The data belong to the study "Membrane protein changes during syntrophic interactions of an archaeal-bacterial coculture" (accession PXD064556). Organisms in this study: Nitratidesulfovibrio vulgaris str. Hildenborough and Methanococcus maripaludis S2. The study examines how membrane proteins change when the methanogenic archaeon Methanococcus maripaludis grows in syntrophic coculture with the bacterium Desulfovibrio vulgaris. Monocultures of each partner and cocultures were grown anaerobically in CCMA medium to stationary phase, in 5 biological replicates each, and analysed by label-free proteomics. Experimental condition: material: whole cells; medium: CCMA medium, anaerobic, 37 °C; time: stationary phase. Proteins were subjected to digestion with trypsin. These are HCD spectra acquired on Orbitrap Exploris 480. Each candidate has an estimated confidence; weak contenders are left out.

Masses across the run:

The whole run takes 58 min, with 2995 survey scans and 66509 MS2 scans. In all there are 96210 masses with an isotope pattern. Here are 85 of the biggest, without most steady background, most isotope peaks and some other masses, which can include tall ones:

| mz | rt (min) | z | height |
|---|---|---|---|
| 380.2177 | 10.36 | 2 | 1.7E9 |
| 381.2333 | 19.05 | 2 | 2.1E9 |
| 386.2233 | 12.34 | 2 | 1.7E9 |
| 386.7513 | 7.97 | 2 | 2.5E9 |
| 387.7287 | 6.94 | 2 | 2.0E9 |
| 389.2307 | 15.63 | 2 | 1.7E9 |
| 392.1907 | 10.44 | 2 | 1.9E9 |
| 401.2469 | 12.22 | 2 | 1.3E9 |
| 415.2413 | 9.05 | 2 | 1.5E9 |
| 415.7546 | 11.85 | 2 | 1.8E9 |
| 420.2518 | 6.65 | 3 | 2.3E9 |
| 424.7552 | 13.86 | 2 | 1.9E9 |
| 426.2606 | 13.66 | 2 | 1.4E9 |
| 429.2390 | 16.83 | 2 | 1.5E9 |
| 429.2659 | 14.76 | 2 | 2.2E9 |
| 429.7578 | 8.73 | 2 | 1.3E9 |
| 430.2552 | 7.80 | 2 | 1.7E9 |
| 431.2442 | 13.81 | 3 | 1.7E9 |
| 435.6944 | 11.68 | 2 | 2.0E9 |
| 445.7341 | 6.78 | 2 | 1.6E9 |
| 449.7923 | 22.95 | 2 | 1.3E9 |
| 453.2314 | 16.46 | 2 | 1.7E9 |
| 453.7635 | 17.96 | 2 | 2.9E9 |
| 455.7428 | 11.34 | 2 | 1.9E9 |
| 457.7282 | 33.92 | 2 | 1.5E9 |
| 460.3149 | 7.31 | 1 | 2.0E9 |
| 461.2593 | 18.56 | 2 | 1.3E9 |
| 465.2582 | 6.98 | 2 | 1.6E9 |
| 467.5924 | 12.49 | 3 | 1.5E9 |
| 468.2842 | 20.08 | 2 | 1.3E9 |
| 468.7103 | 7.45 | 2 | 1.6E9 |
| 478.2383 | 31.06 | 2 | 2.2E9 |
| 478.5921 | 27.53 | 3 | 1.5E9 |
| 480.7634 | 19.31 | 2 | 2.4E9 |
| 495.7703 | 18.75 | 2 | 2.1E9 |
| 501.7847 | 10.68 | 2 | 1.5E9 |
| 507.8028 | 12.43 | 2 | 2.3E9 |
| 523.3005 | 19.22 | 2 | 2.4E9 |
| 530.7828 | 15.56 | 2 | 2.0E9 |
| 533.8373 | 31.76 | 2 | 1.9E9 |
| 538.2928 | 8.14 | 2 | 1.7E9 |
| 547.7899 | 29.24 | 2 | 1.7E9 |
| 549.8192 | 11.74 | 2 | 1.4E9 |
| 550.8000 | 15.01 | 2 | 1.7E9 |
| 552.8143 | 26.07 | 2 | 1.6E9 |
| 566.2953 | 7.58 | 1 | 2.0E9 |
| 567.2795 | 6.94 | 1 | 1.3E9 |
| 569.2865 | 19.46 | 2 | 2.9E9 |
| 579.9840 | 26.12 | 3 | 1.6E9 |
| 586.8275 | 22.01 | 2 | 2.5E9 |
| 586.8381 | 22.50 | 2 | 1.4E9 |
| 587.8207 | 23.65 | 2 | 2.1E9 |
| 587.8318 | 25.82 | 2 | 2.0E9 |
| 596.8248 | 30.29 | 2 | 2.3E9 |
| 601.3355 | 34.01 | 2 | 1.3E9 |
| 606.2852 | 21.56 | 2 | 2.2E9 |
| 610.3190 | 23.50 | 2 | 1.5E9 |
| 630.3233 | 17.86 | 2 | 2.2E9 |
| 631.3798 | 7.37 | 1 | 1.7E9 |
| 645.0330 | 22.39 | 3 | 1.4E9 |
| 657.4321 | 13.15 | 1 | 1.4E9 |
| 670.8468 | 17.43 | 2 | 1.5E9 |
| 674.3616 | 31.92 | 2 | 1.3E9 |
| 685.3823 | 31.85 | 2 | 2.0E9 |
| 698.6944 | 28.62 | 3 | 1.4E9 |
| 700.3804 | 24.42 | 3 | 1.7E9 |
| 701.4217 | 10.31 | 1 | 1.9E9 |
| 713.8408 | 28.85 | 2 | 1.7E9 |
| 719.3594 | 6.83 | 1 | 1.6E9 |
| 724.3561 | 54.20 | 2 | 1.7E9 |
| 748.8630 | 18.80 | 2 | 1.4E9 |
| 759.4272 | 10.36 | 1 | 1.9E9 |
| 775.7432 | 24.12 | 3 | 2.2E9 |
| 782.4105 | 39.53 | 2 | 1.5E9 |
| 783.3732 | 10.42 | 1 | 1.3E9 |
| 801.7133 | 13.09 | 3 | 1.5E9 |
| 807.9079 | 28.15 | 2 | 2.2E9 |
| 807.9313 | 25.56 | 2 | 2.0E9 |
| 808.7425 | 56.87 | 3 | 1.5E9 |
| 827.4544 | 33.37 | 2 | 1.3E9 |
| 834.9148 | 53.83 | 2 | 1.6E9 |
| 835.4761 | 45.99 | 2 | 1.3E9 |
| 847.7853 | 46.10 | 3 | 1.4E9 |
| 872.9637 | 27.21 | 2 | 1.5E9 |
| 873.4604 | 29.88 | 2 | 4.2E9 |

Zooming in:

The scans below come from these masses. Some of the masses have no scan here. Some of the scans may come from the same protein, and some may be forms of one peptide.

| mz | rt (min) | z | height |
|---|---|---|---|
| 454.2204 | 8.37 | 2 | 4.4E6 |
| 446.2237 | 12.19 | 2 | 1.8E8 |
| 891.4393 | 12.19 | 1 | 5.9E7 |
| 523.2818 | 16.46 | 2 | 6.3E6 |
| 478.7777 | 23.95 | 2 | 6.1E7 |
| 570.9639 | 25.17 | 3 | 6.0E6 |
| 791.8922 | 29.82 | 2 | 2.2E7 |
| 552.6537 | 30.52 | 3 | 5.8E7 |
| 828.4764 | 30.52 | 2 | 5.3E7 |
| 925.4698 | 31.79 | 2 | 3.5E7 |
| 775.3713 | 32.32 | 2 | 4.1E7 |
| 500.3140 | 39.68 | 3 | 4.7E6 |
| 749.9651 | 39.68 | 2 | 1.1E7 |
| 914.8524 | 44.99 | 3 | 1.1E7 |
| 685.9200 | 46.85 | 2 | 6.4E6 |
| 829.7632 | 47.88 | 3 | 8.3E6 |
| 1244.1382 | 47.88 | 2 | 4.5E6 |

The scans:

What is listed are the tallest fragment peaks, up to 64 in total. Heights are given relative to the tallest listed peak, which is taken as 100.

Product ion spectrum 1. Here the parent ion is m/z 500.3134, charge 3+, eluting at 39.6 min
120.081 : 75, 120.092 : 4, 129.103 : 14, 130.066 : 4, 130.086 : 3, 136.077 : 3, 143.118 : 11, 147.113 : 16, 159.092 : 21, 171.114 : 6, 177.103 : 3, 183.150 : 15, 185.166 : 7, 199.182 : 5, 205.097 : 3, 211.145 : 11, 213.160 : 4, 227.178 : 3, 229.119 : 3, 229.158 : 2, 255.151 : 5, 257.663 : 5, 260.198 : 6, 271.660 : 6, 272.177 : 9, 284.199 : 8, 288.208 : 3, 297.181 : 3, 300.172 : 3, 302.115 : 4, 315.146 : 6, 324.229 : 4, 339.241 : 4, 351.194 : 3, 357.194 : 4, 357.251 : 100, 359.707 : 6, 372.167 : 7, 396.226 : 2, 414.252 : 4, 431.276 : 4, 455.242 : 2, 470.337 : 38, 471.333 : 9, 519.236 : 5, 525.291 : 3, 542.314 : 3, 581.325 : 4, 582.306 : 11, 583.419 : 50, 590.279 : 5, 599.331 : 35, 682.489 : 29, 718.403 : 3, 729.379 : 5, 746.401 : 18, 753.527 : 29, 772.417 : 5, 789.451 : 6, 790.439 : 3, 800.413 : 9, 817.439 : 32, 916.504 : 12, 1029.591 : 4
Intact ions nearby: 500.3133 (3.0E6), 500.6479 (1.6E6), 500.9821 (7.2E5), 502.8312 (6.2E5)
Fragment assignments: {"y1": 147.113, "y2": 260.198, "y3": 357.251, "y4": 470.337, "y5": 583.419, "y6": 682.489, "y7": 753.527, "b3": 414.252, "b4": 542.314, "b4++": 271.660, "b5": 599.331, "b5++": 300.172, "b6": 746.401, "b7": 817.439, "b8": 916.504, "b9": 1029.591, "y1-H2O": 129.103, "y1-NH3": 130.086, "y3-H2O": 339.241, "b2-NH3": 211.145, "b5-H2O": 581.325, "b5-NH3": 582.306, "b6-NH3": 729.379, "b7-NH3": 800.413, "a6": 718.403, "int AV-CO": 143.118, "int AV": 171.114, "int GF-CO": 177.103, "int VL-CO": 185.166, "int LL-CO": 199.182, "int GF": 205.097, "int VL": 213.160, "int LL": 227.178, "int AVL": 284.199, "int WQ": 315.146, "int LLP": 324.229, "int WQG": 372.167, "int WQGF": 519.236, "Imm-F": 120.081, "Imm-W": 159.092}
Candidate sequences:
- KVWQGFAVLLPLK: firm
Protein: GMP synthase [glutamine-hydrolyzing] (guaA, Q72D86, Nitratidesulfovibrio vulgaris)

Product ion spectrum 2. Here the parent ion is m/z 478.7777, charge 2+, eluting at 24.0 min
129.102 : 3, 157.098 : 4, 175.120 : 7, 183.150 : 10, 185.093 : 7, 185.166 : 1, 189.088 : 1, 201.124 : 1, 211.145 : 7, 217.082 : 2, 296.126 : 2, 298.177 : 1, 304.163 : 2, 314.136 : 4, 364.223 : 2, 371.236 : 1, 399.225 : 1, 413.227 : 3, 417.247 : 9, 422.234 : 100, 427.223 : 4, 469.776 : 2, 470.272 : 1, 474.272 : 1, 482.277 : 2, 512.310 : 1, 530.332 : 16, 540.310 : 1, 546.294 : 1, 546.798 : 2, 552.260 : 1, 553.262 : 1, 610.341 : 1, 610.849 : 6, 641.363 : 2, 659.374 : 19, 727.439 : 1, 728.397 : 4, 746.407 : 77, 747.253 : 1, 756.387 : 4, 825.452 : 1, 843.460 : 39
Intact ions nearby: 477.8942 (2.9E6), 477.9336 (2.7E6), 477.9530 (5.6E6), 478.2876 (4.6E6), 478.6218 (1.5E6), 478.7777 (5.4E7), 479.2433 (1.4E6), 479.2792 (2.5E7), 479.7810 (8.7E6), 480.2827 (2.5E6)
Fragment assignments: {"y1": 175.120, "y2": 304.163, "y3": 417.247, "y4": 530.332, "y5": 659.374, "y6": 746.407, "y7": 843.460, "y7++": 422.234, "b2": 211.145, "b3": 298.177, "b4": 427.223, "b5": 540.310, "y5-H2O": 641.363, "y6-H2O": 728.397, "y7-H2O": 825.452, "y7-H2O++": 413.227, "a2": 183.150, "a4": 399.225, "a5": 512.310, "int PS-CO": 157.098, "int PS": 185.093, "int SE-CO": 189.088, "int SE": 217.082, "int PSE-H2O": 296.126, "int PSE": 314.136}
Candidate sequences:
- LPSELLER: firm
Protein: GMP synthase [glutamine-hydrolyzing] (guaA, Q72D86, Nitratidesulfovibrio vulgaris)

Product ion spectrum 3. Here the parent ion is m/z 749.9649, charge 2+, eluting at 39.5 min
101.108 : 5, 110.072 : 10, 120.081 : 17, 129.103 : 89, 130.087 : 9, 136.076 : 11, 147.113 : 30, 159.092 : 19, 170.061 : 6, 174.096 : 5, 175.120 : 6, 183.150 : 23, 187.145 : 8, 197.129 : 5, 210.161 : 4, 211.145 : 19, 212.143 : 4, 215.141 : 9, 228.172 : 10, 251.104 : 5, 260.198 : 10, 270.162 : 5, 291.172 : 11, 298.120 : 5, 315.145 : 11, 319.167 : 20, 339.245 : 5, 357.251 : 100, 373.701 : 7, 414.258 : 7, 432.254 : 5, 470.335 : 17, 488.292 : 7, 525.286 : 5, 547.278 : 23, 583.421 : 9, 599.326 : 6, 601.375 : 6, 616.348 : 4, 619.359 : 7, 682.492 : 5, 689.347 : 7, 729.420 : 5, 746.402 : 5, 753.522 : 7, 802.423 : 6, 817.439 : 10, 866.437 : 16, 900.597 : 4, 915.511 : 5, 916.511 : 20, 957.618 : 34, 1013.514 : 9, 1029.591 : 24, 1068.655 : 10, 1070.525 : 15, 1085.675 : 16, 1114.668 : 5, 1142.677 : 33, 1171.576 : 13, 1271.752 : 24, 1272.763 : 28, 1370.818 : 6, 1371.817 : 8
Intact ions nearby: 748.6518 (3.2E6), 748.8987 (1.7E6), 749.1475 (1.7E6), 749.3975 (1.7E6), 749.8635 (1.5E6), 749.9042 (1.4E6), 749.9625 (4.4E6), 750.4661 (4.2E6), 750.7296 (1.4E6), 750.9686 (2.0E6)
The same neutral mass as scan 1, at another charge and at about the same time. Shared peaks include that scan's b9, y1, y2, y3, y4, y5, y6 and y7.
Fragment assignments: {"y1": 147.113, "y2": 260.198, "y3": 357.251, "y4": 470.335, "y5": 583.421, "y6": 682.492, "y7": 753.522, "y8": 900.597, "y9": 957.618, "y10": 1085.675, "y11": 1271.752, "y12": 1370.818, "b2": 228.172, "b5": 599.326, "b6": 746.402, "b6++": 373.701, "b7": 817.439, "b8": 916.511, "b9": 1029.591, "b10": 1142.677, "y1-H2O": 129.103, "y1-NH3": 130.087, "y10-NH3": 1068.655, "b2-H2O": 210.161, "b2-NH3": 211.145, "b4-NH3": 525.286, "a1": 101.108, "int WQ": 315.145, "Imm-F": 120.081, "Imm-W": 159.092, "y11 iso1": 1272.763, "y12 iso1": 1371.817}
Candidate sequences:
- KVWQGFAVLLPLK: firm
Protein: GMP synthase [glutamine-hydrolyzing] (guaA, Q72D86, Nitratidesulfovibrio vulgaris)

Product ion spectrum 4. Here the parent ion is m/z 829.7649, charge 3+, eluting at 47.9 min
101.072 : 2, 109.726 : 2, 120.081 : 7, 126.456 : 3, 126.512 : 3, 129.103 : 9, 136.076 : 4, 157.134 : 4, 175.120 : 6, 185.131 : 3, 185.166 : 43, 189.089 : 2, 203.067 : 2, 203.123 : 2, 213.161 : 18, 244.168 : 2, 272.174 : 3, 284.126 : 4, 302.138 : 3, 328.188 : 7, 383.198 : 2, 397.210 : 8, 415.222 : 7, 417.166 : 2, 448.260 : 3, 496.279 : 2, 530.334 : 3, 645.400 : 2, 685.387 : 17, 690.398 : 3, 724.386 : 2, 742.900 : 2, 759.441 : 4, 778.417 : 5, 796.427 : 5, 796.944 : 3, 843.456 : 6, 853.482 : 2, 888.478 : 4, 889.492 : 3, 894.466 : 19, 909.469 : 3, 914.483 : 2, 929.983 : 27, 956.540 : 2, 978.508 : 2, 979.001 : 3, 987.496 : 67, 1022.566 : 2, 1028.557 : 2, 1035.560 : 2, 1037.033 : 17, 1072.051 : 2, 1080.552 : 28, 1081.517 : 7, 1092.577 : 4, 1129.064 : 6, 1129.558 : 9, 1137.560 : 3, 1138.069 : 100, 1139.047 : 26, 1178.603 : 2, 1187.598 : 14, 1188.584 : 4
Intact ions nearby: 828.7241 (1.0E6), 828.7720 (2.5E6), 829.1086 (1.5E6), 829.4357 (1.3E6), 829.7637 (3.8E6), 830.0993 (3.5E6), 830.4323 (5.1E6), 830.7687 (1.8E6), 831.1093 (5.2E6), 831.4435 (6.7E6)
Against scan 2, this peptide measures about 1530.73 Da heavier. Recurring here: that scan's y1, y4 and y7. Moved by the same mass, divided by the ion's charge: scan 2's y7++ to 1187.598 (y21++ here).
Fragment assignments: {"y1": 175.120, "y4": 530.334, "y7": 843.456, "y8": 956.540, "y11++": 685.387, "y12++": 742.900, "y13++": 778.417, "y15++": 894.466, "y16++": 929.983, "y17++": 987.496, "y18++": 1037.033, "y19++": 1080.552, "y20++": 1138.069, "y21++": 1187.598, "b2": 213.161, "b3": 328.188, "b4": 415.222, "y20-H2O++": 1129.064, "y20-NH3++": 1129.558, "y21-H2O++": 1178.603, "b4-H2O": 397.210, "b5-H2O": 496.279, "a2": 185.166, "int DS": 203.067, "int VDS-H2O": 284.126, "int VDS": 302.138, "int DSVD": 417.166}
Candidate sequences:
- IVDSVDAMTADWARLPSELLER: firm
Protein: GMP synthase [glutamine-hydrolyzing] (guaA, Q72D86, Nitratidesulfovibrio vulgaris)

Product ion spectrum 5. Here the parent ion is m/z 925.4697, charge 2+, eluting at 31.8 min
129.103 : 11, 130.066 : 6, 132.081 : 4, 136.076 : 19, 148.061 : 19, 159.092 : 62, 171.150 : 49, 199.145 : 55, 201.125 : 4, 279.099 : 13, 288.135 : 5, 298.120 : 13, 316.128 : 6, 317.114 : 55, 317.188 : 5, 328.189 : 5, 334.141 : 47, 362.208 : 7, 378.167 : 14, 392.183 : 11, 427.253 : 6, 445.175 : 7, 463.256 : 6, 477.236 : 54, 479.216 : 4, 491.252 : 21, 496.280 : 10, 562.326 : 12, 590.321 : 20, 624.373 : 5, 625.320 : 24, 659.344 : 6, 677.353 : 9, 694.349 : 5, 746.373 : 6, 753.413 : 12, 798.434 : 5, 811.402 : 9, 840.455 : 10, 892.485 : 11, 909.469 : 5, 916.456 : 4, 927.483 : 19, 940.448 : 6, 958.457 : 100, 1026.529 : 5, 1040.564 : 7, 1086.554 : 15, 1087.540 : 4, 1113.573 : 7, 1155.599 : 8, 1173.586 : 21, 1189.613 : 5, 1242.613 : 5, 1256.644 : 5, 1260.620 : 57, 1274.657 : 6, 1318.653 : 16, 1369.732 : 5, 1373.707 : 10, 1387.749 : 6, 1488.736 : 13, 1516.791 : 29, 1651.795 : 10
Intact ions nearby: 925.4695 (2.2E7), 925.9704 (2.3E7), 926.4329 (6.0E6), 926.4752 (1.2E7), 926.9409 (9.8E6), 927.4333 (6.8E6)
Fragment assignments: {"y1": 148.061, "y2": 334.141, "y8": 958.457, "y9": 1086.554, "y10": 1173.586, "y11": 1260.620, "y12": 1373.707, "y13": 1488.736, "y14": 1651.795, "b2": 199.145, "b3": 362.208, "b4": 477.236, "b5": 590.321, "b6": 677.353, "b8": 892.485, "b12": 1274.657, "b13": 1387.749, "b14": 1516.791, "y2-H2O": 316.128, "y3-H2O": 445.175, "y8-H2O": 940.448, "y11-H2O": 1242.613, "b6-H2O": 659.344, "b7-H2O": 746.373, "b11-H2O": 1155.599, "b13-H2O": 1369.732, "a2": 171.150, "a5": 562.326, "parent-H2O++": 916.456, "int IS": 201.125, "int YD": 279.099, "int VYD": 378.167, "int YDI": 392.183, "int YDIS": 479.216, "int VYDI": 491.252, "int PPSTI": 496.280, "int PPSTIE": 625.320, "Imm-Y": 136.076, "Imm-W": 159.092}
Candidate sequences:
- VVYDISSKPPSTIEWE: firm
Protein: GMP synthase [glutamine-hydrolyzing] (guaA, Q72D86, Nitratidesulfovibrio vulgaris)

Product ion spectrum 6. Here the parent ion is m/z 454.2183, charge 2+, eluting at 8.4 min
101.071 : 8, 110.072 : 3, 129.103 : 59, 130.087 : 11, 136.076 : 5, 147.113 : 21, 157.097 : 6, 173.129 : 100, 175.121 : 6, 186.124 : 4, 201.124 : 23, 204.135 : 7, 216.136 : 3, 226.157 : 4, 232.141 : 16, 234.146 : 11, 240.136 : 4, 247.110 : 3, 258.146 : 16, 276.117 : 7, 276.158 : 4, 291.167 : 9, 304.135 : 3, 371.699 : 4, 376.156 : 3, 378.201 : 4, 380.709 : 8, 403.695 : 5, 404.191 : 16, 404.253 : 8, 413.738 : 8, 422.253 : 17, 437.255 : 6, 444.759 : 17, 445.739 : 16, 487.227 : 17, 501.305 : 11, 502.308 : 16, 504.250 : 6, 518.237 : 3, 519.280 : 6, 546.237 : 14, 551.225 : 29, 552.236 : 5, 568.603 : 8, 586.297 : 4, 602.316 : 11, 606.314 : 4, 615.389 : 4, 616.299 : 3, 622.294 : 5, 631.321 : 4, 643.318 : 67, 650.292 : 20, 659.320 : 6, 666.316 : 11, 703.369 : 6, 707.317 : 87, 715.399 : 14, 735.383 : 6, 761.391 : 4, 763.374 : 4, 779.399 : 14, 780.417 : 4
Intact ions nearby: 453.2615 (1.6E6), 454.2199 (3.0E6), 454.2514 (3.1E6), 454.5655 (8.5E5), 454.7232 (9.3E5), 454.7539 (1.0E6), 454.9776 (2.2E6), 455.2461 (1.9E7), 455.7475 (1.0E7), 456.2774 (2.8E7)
Fragment assignments: {"y1": 175.121, "y2": 232.141, "y4": 404.191, "y5": 551.225, "y5++": 276.117, "y6": 650.292, "y7": 707.317, "y8++": 403.695, "b2": 201.124, "b3": 258.146, "b5": 504.250, "y5-CH4SO": 487.227, "y6-CH4SO": 586.297, "y7-CH4SO": 643.318, "y8-CH4SO++": 371.699, "b3-H2O": 240.136, "a2": 173.129, "int GVM(ox)": 304.135}
Candidate sequences:
- TVGVM(ox)GDGR: good
Protein: GMP synthase [glutamine-hydrolyzing] (guaA, Q72D86, Nitratidesulfovibrio vulgaris)

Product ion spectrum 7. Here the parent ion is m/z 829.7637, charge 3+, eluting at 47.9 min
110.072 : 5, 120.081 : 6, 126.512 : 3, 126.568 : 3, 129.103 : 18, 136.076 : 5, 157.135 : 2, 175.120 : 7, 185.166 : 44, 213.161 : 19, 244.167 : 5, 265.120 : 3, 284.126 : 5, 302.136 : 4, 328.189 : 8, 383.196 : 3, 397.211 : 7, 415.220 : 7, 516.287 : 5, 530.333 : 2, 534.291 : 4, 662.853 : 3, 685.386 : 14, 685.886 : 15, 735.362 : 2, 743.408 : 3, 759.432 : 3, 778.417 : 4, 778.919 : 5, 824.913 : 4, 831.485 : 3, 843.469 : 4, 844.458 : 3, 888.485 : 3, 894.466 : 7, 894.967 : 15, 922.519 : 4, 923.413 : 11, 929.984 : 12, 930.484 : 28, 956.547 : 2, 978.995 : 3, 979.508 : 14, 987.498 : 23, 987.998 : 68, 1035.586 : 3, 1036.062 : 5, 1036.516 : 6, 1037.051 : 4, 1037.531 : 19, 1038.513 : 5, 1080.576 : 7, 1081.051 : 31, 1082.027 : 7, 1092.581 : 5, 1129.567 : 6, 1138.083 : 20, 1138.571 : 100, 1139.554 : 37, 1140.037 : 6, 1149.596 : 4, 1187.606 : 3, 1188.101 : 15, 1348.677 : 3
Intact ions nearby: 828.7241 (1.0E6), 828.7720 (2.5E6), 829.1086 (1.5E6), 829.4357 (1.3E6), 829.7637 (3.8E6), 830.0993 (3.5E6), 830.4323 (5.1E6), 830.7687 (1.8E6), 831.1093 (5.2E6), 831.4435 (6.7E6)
Same precursor as scan 4 and at about the same time. Recurring here: scan 4's y7, y8, y11++, y13++, y15++, y16++, y17++ and y21++.
Fragment assignments: {"y1": 175.120, "y4": 530.333, "y7": 843.469, "y8": 956.547, "y11++": 685.386, "y13++": 778.417, "y15++": 894.466, "y16++": 929.984, "y17++": 987.498, "y21++": 1187.606, "b2": 213.161, "b3": 328.189, "b4": 415.220, "b4-H2O": 397.211, "a2": 185.166, "int VDS-H2O": 284.126, "int VDS": 302.136, "y11++ iso1": 685.886, "y13++ iso1": 778.919}
Candidate sequences:
- IVDSVDAMTADWARLPSELLER: firm
Protein: GMP synthase [glutamine-hydrolyzing] (guaA, Q72D86, Nitratidesulfovibrio vulgaris)

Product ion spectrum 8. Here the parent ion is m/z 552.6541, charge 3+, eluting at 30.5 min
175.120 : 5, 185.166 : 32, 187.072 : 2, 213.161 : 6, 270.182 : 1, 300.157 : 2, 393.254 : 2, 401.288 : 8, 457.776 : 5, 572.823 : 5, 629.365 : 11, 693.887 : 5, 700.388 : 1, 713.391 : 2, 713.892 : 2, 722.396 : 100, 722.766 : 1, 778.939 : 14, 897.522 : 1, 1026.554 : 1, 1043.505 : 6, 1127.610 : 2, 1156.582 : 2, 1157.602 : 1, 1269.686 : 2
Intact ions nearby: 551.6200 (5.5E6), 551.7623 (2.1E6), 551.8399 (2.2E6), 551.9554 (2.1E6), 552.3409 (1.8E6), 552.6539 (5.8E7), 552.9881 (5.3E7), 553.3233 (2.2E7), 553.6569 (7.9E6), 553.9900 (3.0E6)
Fragment assignments: {"y1": 175.120, "y3": 401.288, "y6++": 393.254, "y7++": 457.776, "y9++": 572.823, "y10++": 629.365, "y11++": 693.887, "y12++": 722.396, "y13++": 778.939, "b2": 213.161, "b3": 270.182, "y7-NH3": 897.522, "y8-NH3": 1026.554, "y9-NH3": 1127.610, "y12-H2O++": 713.391, "a2": 185.166, "int GE": 187.072, "int IGE": 300.157, "y12-H2O++ iso1": 713.892}
Candidate sequences:
- VIGEITEERLDILR: firm
Protein: GMP synthase [glutamine-hydrolyzing] (guaA, Q72D86, Nitratidesulfovibrio vulgaris)

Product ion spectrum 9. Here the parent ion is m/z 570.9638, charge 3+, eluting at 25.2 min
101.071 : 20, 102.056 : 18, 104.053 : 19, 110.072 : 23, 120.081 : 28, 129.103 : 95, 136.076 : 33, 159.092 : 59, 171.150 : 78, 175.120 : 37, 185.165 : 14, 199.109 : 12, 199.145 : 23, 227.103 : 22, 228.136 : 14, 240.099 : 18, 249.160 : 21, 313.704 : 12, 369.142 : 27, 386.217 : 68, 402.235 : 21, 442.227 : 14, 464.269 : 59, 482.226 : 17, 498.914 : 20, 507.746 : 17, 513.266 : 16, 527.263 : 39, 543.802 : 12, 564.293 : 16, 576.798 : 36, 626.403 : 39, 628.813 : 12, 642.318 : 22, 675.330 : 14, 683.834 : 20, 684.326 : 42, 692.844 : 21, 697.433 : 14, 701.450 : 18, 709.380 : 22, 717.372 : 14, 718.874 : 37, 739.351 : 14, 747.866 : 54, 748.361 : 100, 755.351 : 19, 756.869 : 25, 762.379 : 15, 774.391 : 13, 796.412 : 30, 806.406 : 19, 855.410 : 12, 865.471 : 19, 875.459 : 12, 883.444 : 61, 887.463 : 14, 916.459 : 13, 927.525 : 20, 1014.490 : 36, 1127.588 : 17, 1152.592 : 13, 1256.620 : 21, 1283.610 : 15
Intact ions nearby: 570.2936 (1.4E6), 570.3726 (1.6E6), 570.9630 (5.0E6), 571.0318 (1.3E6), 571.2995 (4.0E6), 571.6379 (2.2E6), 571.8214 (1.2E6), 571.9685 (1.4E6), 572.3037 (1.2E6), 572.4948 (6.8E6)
Fragment assignments: {"y5": 709.380, "y6": 796.412, "y7": 883.444, "y7++": 442.227, "y8": 1014.490, "y8++": 507.746, "y9": 1127.588, "y9++": 564.293, "y10": 1256.620, "y10++": 628.813, "y11++": 692.844, "y12++": 756.869, "y13++": 806.406, "b2": 199.145, "y1-H2O": 129.103, "y11-H2O++": 683.834, "y11-NH3++": 684.326, "y12-H2O++": 747.866, "y12-NH3++": 748.361, "a2": 171.150, "int VQ": 228.136, "Imm-Q": 101.071, "Imm-E": 102.056, "Imm-M": 104.053, "Imm-Y": 136.076, "Imm-W": 159.092}
Candidate sequences:
- VVQQELMSSGWYRK: firm
Protein: GMP synthase [glutamine-hydrolyzing] (guaA, Q72D86, Nitratidesulfovibrio vulgaris)

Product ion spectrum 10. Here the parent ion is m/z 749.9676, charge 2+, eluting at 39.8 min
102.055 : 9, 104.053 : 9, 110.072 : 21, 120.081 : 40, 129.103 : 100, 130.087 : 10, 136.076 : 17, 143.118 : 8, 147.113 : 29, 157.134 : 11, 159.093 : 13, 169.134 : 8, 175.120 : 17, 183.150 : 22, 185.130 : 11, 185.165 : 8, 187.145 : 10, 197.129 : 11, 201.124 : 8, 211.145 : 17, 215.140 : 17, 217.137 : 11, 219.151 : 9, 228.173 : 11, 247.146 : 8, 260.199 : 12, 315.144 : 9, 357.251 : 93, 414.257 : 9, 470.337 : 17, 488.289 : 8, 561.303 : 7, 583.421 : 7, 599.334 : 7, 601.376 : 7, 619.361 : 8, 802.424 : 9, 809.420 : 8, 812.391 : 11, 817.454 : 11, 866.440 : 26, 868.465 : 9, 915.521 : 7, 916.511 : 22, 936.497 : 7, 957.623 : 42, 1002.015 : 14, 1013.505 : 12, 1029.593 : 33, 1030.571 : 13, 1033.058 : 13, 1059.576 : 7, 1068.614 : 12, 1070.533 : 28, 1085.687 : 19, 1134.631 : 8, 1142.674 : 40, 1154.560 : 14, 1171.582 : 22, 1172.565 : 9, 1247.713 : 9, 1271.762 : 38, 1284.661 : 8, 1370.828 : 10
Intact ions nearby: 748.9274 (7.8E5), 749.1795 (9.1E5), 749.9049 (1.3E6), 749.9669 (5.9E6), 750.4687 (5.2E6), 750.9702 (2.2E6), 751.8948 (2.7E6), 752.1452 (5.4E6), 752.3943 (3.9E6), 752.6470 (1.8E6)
The same neutral mass as scan 1, in a different charge state and at about the same time. Recurring here: scan 1's b5, b8, b9, y1, y2, y3, y4 and y5.
Fragment assignments: {"y1": 147.113, "y2": 260.199, "y3": 357.251, "y4": 470.337, "y5": 583.421, "y9": 957.623, "y10": 1085.687, "y11": 1271.762, "y12": 1370.828, "b2": 228.173, "b3": 414.257, "b5": 599.334, "b8": 916.511, "b9": 1029.593, "b10": 1142.674, "y1-H2O": 129.103, "y1-NH3": 130.087, "b2-NH3": 211.145, "Imm-F": 120.081, "Imm-W": 159.093}
Candidate sequences:
- KVWQGFAVLLPLK: firm
Protein: GMP synthase [glutamine-hydrolyzing] (guaA, Q72D86, Nitratidesulfovibrio vulgaris)

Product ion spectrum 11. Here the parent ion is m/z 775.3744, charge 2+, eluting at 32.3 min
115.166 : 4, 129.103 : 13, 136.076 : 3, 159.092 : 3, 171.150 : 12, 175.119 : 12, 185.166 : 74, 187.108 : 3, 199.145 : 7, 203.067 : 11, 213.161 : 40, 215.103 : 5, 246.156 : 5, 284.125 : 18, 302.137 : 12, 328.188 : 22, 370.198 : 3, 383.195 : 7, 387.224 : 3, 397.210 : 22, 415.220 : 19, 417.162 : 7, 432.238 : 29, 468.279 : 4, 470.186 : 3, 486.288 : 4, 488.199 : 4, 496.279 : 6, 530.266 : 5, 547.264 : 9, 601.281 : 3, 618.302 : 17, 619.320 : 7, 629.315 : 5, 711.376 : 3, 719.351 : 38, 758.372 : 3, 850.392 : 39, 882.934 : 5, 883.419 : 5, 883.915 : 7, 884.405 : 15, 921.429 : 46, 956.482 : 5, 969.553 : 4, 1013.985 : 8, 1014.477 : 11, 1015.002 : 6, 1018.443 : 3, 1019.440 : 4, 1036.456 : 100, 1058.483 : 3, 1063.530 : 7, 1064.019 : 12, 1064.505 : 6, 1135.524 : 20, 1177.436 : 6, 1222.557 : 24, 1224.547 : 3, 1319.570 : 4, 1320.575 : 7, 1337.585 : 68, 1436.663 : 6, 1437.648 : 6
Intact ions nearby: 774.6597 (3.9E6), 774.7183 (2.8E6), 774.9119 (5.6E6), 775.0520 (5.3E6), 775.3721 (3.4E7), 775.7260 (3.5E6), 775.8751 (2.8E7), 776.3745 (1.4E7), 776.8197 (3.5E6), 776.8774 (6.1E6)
Against scan 7, this peptide measures about 937.54 Da lighter. Recurring here: that scan's b2, b3, b4 and y1.
Fragment assignments: {"y1": 175.119, "y2": 246.156, "y3": 432.238, "y4": 547.264, "y5": 618.302, "y6": 719.351, "y7": 850.392, "y8": 921.429, "y9": 1036.456, "y10": 1135.524, "y11": 1222.557, "y12": 1337.585, "y13": 1436.663, "b2": 213.161, "b3": 328.188, "b4": 415.220, "b6": 629.315, "y5-NH3": 601.281, "y9-H2O": 1018.443, "y12-H2O": 1319.570, "b4-H2O": 397.210, "b5-H2O": 496.279, "a2": 185.166, "a4": 387.224, "int SV": 187.108, "int DS": 203.067, "int VD": 215.103, "int VDS-H2O": 284.125, "int VDS": 302.137, "int DSVD": 417.162, "Imm-W": 159.092, "y9-H2O iso1": 1019.440}
Candidate sequences:
- IVDSVDAMTADWAR: firm
Protein: GMP synthase [glutamine-hydrolyzing] (guaA, Q72D86, Nitratidesulfovibrio vulgaris)

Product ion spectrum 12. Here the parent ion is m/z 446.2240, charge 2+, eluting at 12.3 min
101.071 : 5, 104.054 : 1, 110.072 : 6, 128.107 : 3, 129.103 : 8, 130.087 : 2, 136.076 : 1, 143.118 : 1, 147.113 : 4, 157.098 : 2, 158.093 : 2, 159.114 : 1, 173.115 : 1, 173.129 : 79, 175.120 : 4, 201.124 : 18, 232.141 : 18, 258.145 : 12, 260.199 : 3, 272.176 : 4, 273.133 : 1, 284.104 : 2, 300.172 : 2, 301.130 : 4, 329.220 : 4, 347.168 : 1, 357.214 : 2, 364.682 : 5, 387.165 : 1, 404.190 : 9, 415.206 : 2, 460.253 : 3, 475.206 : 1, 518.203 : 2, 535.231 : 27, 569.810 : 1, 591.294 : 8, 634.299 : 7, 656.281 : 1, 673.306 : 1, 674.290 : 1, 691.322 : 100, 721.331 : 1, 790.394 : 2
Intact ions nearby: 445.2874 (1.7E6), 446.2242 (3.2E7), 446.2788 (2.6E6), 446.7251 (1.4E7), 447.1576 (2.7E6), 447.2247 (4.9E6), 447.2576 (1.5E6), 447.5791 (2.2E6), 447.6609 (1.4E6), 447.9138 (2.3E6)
Against scan 6, this peptide measures about 15.99 Da lighter. The peaks in common include that scan's b2, b3, y1, y2 and y4. Shifted by that mass: that scan's y5 to 535.231, y6 to 634.299, y7 to 691.322.
Fragment assignments: {"y1": 175.120, "y2": 232.141, "y3": 347.168, "y4": 404.190, "y5": 535.231, "y6": 634.299, "y7": 691.322, "y8": 790.394, "b2": 201.124, "b3": 258.145, "b4": 357.214, "y1-NH3": 158.093, "y4-NH3": 387.165, "y5-NH3": 518.203, "y7-H2O": 673.306, "y7-NH3": 674.290, "a2": 173.129, "a4": 329.220, "int VG-CO": 129.103, "int VG": 157.098, "Imm-M": 104.054}
Candidate sequences:
- TVGVMGDGR: firm
Protein: GMP synthase [glutamine-hydrolyzing] (guaA, Q72D86, Nitratidesulfovibrio vulgaris)

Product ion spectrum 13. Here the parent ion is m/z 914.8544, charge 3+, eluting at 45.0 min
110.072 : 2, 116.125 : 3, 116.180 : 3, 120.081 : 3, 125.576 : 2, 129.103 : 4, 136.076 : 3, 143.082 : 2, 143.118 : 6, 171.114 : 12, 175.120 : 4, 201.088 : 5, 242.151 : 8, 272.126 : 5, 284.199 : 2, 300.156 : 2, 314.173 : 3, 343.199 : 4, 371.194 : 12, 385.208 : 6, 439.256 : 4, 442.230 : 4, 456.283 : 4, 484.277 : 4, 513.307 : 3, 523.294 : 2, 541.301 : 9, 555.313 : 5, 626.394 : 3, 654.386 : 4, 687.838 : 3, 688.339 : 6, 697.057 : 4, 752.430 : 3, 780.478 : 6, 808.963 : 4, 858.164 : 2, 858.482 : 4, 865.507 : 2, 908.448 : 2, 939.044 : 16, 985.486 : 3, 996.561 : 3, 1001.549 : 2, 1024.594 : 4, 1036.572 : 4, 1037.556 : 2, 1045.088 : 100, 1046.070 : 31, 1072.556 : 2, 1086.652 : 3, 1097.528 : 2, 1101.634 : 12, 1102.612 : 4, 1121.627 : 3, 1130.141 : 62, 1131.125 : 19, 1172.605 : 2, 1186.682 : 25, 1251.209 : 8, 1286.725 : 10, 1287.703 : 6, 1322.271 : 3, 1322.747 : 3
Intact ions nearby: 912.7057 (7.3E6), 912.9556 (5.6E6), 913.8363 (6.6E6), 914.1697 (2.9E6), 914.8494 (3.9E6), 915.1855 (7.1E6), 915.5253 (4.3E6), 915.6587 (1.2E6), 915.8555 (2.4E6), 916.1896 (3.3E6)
Fragment assignments: {"y1": 175.120, "y6": 626.394, "y8": 780.478, "y10": 1024.594, "y13++": 752.430, "y14++": 808.963, "y15++": 865.507, "y16++": 939.044, "y17++": 996.561, "y18++": 1045.088, "y19++": 1101.634, "y20++": 1130.141, "y21++": 1186.682, "y22++": 1251.209, "y23++": 1286.725, "b2": 171.114, "b3": 242.151, "b4": 371.194, "b5": 484.277, "b6": 541.301, "b7": 654.386, "y18-NH3++": 1036.572, "y20-NH3++": 1121.627, "b6-H2O": 523.294, "a2": 143.118, "a4": 343.199, "a5": 456.283, "a6": 513.307, "int AA": 143.082, "int AE": 201.088, "int AAE": 272.126, "int LGL": 284.199, "int ELG": 300.156, "int AEL": 314.173, "int AAEL": 385.208, "Imm-H": 110.072, "Imm-F": 120.081}
Candidate sequences:
- VAAELGLPDFIIWRHPFPGPGLAIR: firm
Protein: GMP synthase [glutamine-hydrolyzing] (guaA, Q72D86, Nitratidesulfovibrio vulgaris)

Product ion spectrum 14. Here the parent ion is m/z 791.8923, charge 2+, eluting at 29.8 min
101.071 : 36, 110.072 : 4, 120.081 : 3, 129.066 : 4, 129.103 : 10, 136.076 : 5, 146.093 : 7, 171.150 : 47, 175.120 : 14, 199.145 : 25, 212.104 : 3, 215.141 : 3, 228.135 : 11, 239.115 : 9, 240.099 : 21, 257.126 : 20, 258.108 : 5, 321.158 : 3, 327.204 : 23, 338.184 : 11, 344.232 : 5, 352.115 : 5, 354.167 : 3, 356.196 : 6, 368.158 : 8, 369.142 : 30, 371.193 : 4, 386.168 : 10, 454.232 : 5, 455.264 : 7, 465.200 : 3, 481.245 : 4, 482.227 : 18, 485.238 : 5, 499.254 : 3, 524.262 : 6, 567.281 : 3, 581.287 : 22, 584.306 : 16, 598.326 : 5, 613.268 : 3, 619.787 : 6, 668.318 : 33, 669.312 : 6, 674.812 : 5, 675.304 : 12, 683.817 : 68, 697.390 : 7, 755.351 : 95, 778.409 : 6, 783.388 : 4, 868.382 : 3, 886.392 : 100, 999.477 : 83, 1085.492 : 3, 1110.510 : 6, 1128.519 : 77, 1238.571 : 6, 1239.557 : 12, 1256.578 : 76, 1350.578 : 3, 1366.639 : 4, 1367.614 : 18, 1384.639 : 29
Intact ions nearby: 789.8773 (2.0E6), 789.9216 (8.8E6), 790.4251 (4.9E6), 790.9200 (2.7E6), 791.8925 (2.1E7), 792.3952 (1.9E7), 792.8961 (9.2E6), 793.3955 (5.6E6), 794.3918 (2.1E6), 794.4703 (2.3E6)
Relative to scan 9, the neutral mass is about 128.10 Da lighter. Shared peaks include that scan's b2. Shifted by that mass: that scan's y5 to 581.287 (y4 here), y6 to 668.318 (y5 here), y7 to 755.351 (y6 here), y8 to 886.392 (y7 here), y9 to 999.477 (y8 here).
Fragment assignments: {"y1": 175.120, "y2": 338.184, "y3": 524.262, "y4": 581.287, "y5": 668.318, "y6": 755.351, "y7": 886.392, "y8": 999.477, "y9": 1128.519, "y10": 1256.578, "y11": 1384.639, "b2": 199.145, "b3": 327.204, "b4": 455.264, "b5": 584.306, "b6": 697.390, "y2-NH3": 321.158, "y7-H2O": 868.382, "y9-H2O": 1110.510, "y10-H2O": 1238.571, "y10-NH3": 1239.557, "y10-H2O++": 619.787, "y11-H2O": 1366.639, "y11-NH3": 1367.614, "y11-H2O++": 683.817, "b5-NH3": 567.281, "a2": 171.150, "int VQ": 228.135, "int QE-H2O": 240.099, "int QQ": 257.126, "int QE": 258.108, "int VQQ": 356.196, "int QQE-H2O": 368.158, "int QEL": 371.193, "int QQE": 386.168, "int VQQE": 485.238, "int QQEL": 499.254, "Imm-Q": 101.071, "Imm-Y": 136.076}
Candidate sequences:
- VVQQELMSSGWYR: firm
Protein: GMP synthase [glutamine-hydrolyzing] (guaA, Q72D86, Nitratidesulfovibrio vulgaris)

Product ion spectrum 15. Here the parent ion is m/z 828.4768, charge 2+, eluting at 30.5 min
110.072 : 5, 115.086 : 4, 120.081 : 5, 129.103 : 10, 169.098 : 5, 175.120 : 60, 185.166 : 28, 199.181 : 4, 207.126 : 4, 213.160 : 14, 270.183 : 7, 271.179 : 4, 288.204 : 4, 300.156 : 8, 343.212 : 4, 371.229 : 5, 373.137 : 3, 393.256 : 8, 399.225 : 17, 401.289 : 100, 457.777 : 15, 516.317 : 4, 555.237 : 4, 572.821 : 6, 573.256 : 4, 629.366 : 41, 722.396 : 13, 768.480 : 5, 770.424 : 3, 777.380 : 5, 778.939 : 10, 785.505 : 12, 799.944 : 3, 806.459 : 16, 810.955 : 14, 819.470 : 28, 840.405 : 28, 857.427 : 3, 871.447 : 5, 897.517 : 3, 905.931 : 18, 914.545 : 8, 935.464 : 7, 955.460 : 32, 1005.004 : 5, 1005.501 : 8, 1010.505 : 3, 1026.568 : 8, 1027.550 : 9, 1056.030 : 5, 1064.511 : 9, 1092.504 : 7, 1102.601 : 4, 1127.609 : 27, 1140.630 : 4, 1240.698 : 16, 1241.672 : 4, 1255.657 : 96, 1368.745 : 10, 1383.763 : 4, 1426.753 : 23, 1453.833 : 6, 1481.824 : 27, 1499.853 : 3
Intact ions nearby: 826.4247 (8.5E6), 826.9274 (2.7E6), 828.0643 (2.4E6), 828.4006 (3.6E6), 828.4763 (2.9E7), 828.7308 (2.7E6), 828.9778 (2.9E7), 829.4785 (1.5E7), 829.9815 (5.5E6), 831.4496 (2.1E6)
Same neutral mass as scan 8, in a different charge state and at about the same time. Shared peaks include that scan's b3, y1, y3, y7++, y9++, y10++, y12++ and y13++.
Fragment assignments: {"y1": 175.120, "y2": 288.204, "y3": 401.289, "y4": 516.317, "y6": 785.505, "y7": 914.545, "y7++": 457.777, "y9++": 572.821, "y10++": 629.366, "y12++": 722.396, "y13++": 778.939, "b2": 213.160, "b3": 270.183, "b4": 399.225, "b8": 871.447, "b9": 1027.550, "b10": 1140.630, "b11": 1255.657, "b12": 1368.745, "b13": 1481.824, "y2-NH3": 271.179, "y6-NH3": 768.480, "y7-NH3": 897.517, "y8-NH3": 1026.568, "y9-NH3": 1127.609, "y10-NH3": 1240.698, "y12-NH3": 1426.753, "y13-NH3++": 770.424, "a2": 185.166, "a4": 371.229, "a13": 1453.833, "parent-H2O++": 819.470, "int IGE": 300.156}
Candidate sequences:
- VIGEITEERLDILR: firm
Protein: GMP synthase [glutamine-hydrolyzing] (guaA, Q72D86, Nitratidesulfovibrio vulgaris)

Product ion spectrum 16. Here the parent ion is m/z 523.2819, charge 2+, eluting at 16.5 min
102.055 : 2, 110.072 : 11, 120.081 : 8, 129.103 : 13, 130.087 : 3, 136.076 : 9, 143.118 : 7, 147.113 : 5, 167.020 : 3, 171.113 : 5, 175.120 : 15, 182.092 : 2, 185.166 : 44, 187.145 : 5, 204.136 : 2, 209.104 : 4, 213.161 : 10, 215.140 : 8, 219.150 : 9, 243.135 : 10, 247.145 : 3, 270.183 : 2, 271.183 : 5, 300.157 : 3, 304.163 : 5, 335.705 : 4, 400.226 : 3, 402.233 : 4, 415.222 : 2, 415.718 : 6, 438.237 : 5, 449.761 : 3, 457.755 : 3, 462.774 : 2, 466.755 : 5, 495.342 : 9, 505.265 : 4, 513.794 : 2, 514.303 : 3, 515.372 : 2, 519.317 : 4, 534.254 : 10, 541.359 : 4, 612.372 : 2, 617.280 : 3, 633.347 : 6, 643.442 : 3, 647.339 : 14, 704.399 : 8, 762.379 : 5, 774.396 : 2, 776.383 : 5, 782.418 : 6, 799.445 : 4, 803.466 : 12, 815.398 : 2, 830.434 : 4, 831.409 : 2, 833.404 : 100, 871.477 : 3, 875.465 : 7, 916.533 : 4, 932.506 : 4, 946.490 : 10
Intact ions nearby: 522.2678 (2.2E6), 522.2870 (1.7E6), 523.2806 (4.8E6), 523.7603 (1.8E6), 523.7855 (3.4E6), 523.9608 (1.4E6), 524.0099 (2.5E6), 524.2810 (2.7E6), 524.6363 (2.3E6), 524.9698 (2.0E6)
Against scan 15, the neutral mass is about 610.39 Da lighter. The peaks in common include that scan's b2, b3 and y1. Moved by the same mass: that scan's y7 to 304.163 (y2 here).
Fragment assignments: {"y1": 175.120, "y2": 304.163, "y4": 534.254, "y5": 647.339, "y6": 776.383, "y7": 833.404, "y8": 946.490, "b2": 213.161, "b3": 270.183, "y7-H2O": 815.398, "a2": 185.166, "int IG-CO": 143.118, "int IG": 171.113, "int IT-CO": 187.145, "int IT": 215.140, "int EI": 243.135, "int IGE": 300.157, "Imm-E": 102.055}
Candidate sequences:
- VIGEITEER: firm
Protein: GMP synthase [glutamine-hydrolyzing] (guaA, Q72D86, Nitratidesulfovibrio vulgaris)

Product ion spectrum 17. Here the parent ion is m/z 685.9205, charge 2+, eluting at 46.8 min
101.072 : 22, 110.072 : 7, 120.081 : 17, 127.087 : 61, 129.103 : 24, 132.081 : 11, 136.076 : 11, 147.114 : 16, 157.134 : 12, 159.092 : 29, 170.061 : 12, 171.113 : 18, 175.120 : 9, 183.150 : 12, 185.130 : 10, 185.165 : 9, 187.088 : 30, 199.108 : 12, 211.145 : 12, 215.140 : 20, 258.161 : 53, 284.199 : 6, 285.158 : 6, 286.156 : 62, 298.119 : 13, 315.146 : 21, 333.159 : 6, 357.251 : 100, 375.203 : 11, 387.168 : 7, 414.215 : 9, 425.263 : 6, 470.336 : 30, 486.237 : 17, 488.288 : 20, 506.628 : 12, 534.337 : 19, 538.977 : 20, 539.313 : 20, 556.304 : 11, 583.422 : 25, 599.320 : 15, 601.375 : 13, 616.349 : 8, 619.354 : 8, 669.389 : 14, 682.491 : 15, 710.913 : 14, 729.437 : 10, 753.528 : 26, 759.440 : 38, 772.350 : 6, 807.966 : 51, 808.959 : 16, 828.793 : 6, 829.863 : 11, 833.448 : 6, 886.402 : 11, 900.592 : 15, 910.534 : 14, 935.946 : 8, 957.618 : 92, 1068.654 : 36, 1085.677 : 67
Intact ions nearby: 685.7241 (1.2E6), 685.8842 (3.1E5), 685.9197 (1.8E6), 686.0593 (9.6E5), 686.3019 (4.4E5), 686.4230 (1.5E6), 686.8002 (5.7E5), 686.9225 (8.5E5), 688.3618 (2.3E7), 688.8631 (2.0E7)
Against scan 3, this peptide measures about 128.09 Da lighter. Shared peaks include that scan's y3, y4, y5, y6, y7, y8, y9 and y10.
Fragment assignments: {"y1": 147.114, "y3": 357.251, "y4": 470.336, "y5": 583.422, "y6": 682.491, "y7": 753.528, "y8": 900.592, "y9": 957.618, "y10": 1085.677, "b2": 286.156, "b3": 414.215, "y1-H2O": 129.103, "y10-NH3": 1068.654, "a2": 258.161, "int AV": 171.113, "int LP-CO": 183.150, "int LP": 211.145, "int AVL": 284.199, "int WQ": 315.146, "int QGF": 333.159, "int GFAV": 375.203, "Imm-Q": 101.072, "Imm-F": 120.081, "Imm-W": 159.092}
Candidate sequences:
- VWQGFAVLLPLK: firm
Protein: GMP synthase [glutamine-hydrolyzing] (guaA, Q72D86, Nitratidesulfovibrio vulgaris)
Probable co-eluting peptide: ELPTPPPQTALGALLMHLR, 3+, precursor 685.72. Ions: y1 175.120, y3 425.263, y4 556.304, y5 669.389, y8 910.534

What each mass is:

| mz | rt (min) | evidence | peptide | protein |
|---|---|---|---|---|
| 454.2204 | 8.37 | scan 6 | TVGVM(ox)GDGR | guaA |
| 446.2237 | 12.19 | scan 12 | TVGVMGDGR | guaA |
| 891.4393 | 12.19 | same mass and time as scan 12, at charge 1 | TVGVMGDGR | guaA |
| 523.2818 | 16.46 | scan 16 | VIGEITEER | guaA |
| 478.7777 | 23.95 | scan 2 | LPSELLER | guaA |
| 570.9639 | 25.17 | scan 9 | VVQQELMSSGWYRK | guaA |
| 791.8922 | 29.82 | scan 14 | VVQQELMSSGWYR | guaA |
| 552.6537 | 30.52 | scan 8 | VIGEITEERLDILR | guaA |
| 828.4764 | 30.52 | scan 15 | VIGEITEERLDILR | guaA |
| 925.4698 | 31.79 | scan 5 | VVYDISSKPPSTIEWE | guaA |
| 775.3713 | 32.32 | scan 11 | IVDSVDAMTADWAR | guaA |
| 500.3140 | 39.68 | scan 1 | KVWQGFAVLLPLK | guaA |
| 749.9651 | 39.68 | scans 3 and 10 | KVWQGFAVLLPLK | guaA |
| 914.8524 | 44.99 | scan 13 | VAAELGLPDFIIWRHPFPGPGLAIR | guaA |
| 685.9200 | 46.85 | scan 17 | VWQGFAVLLPLK | guaA |
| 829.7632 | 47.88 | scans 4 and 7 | IVDSVDAMTADWARLPSELLER | guaA |
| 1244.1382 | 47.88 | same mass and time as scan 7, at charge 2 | IVDSVDAMTADWARLPSELLER | guaA |

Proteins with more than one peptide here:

- Scans 1, 2, 3, 4, 5, 6, 7, 8, 9, 10, 11, 12, 13, 14, 15, 16 and 17: 12 peptides of GMP synthase [glutamine-hydrolyzing] (guaA, Q72D86, Nitratidesulfovibrio vulgaris). These scans cover residues 377-415, 420-454, 464-485 and 500-515 of its 515 residues.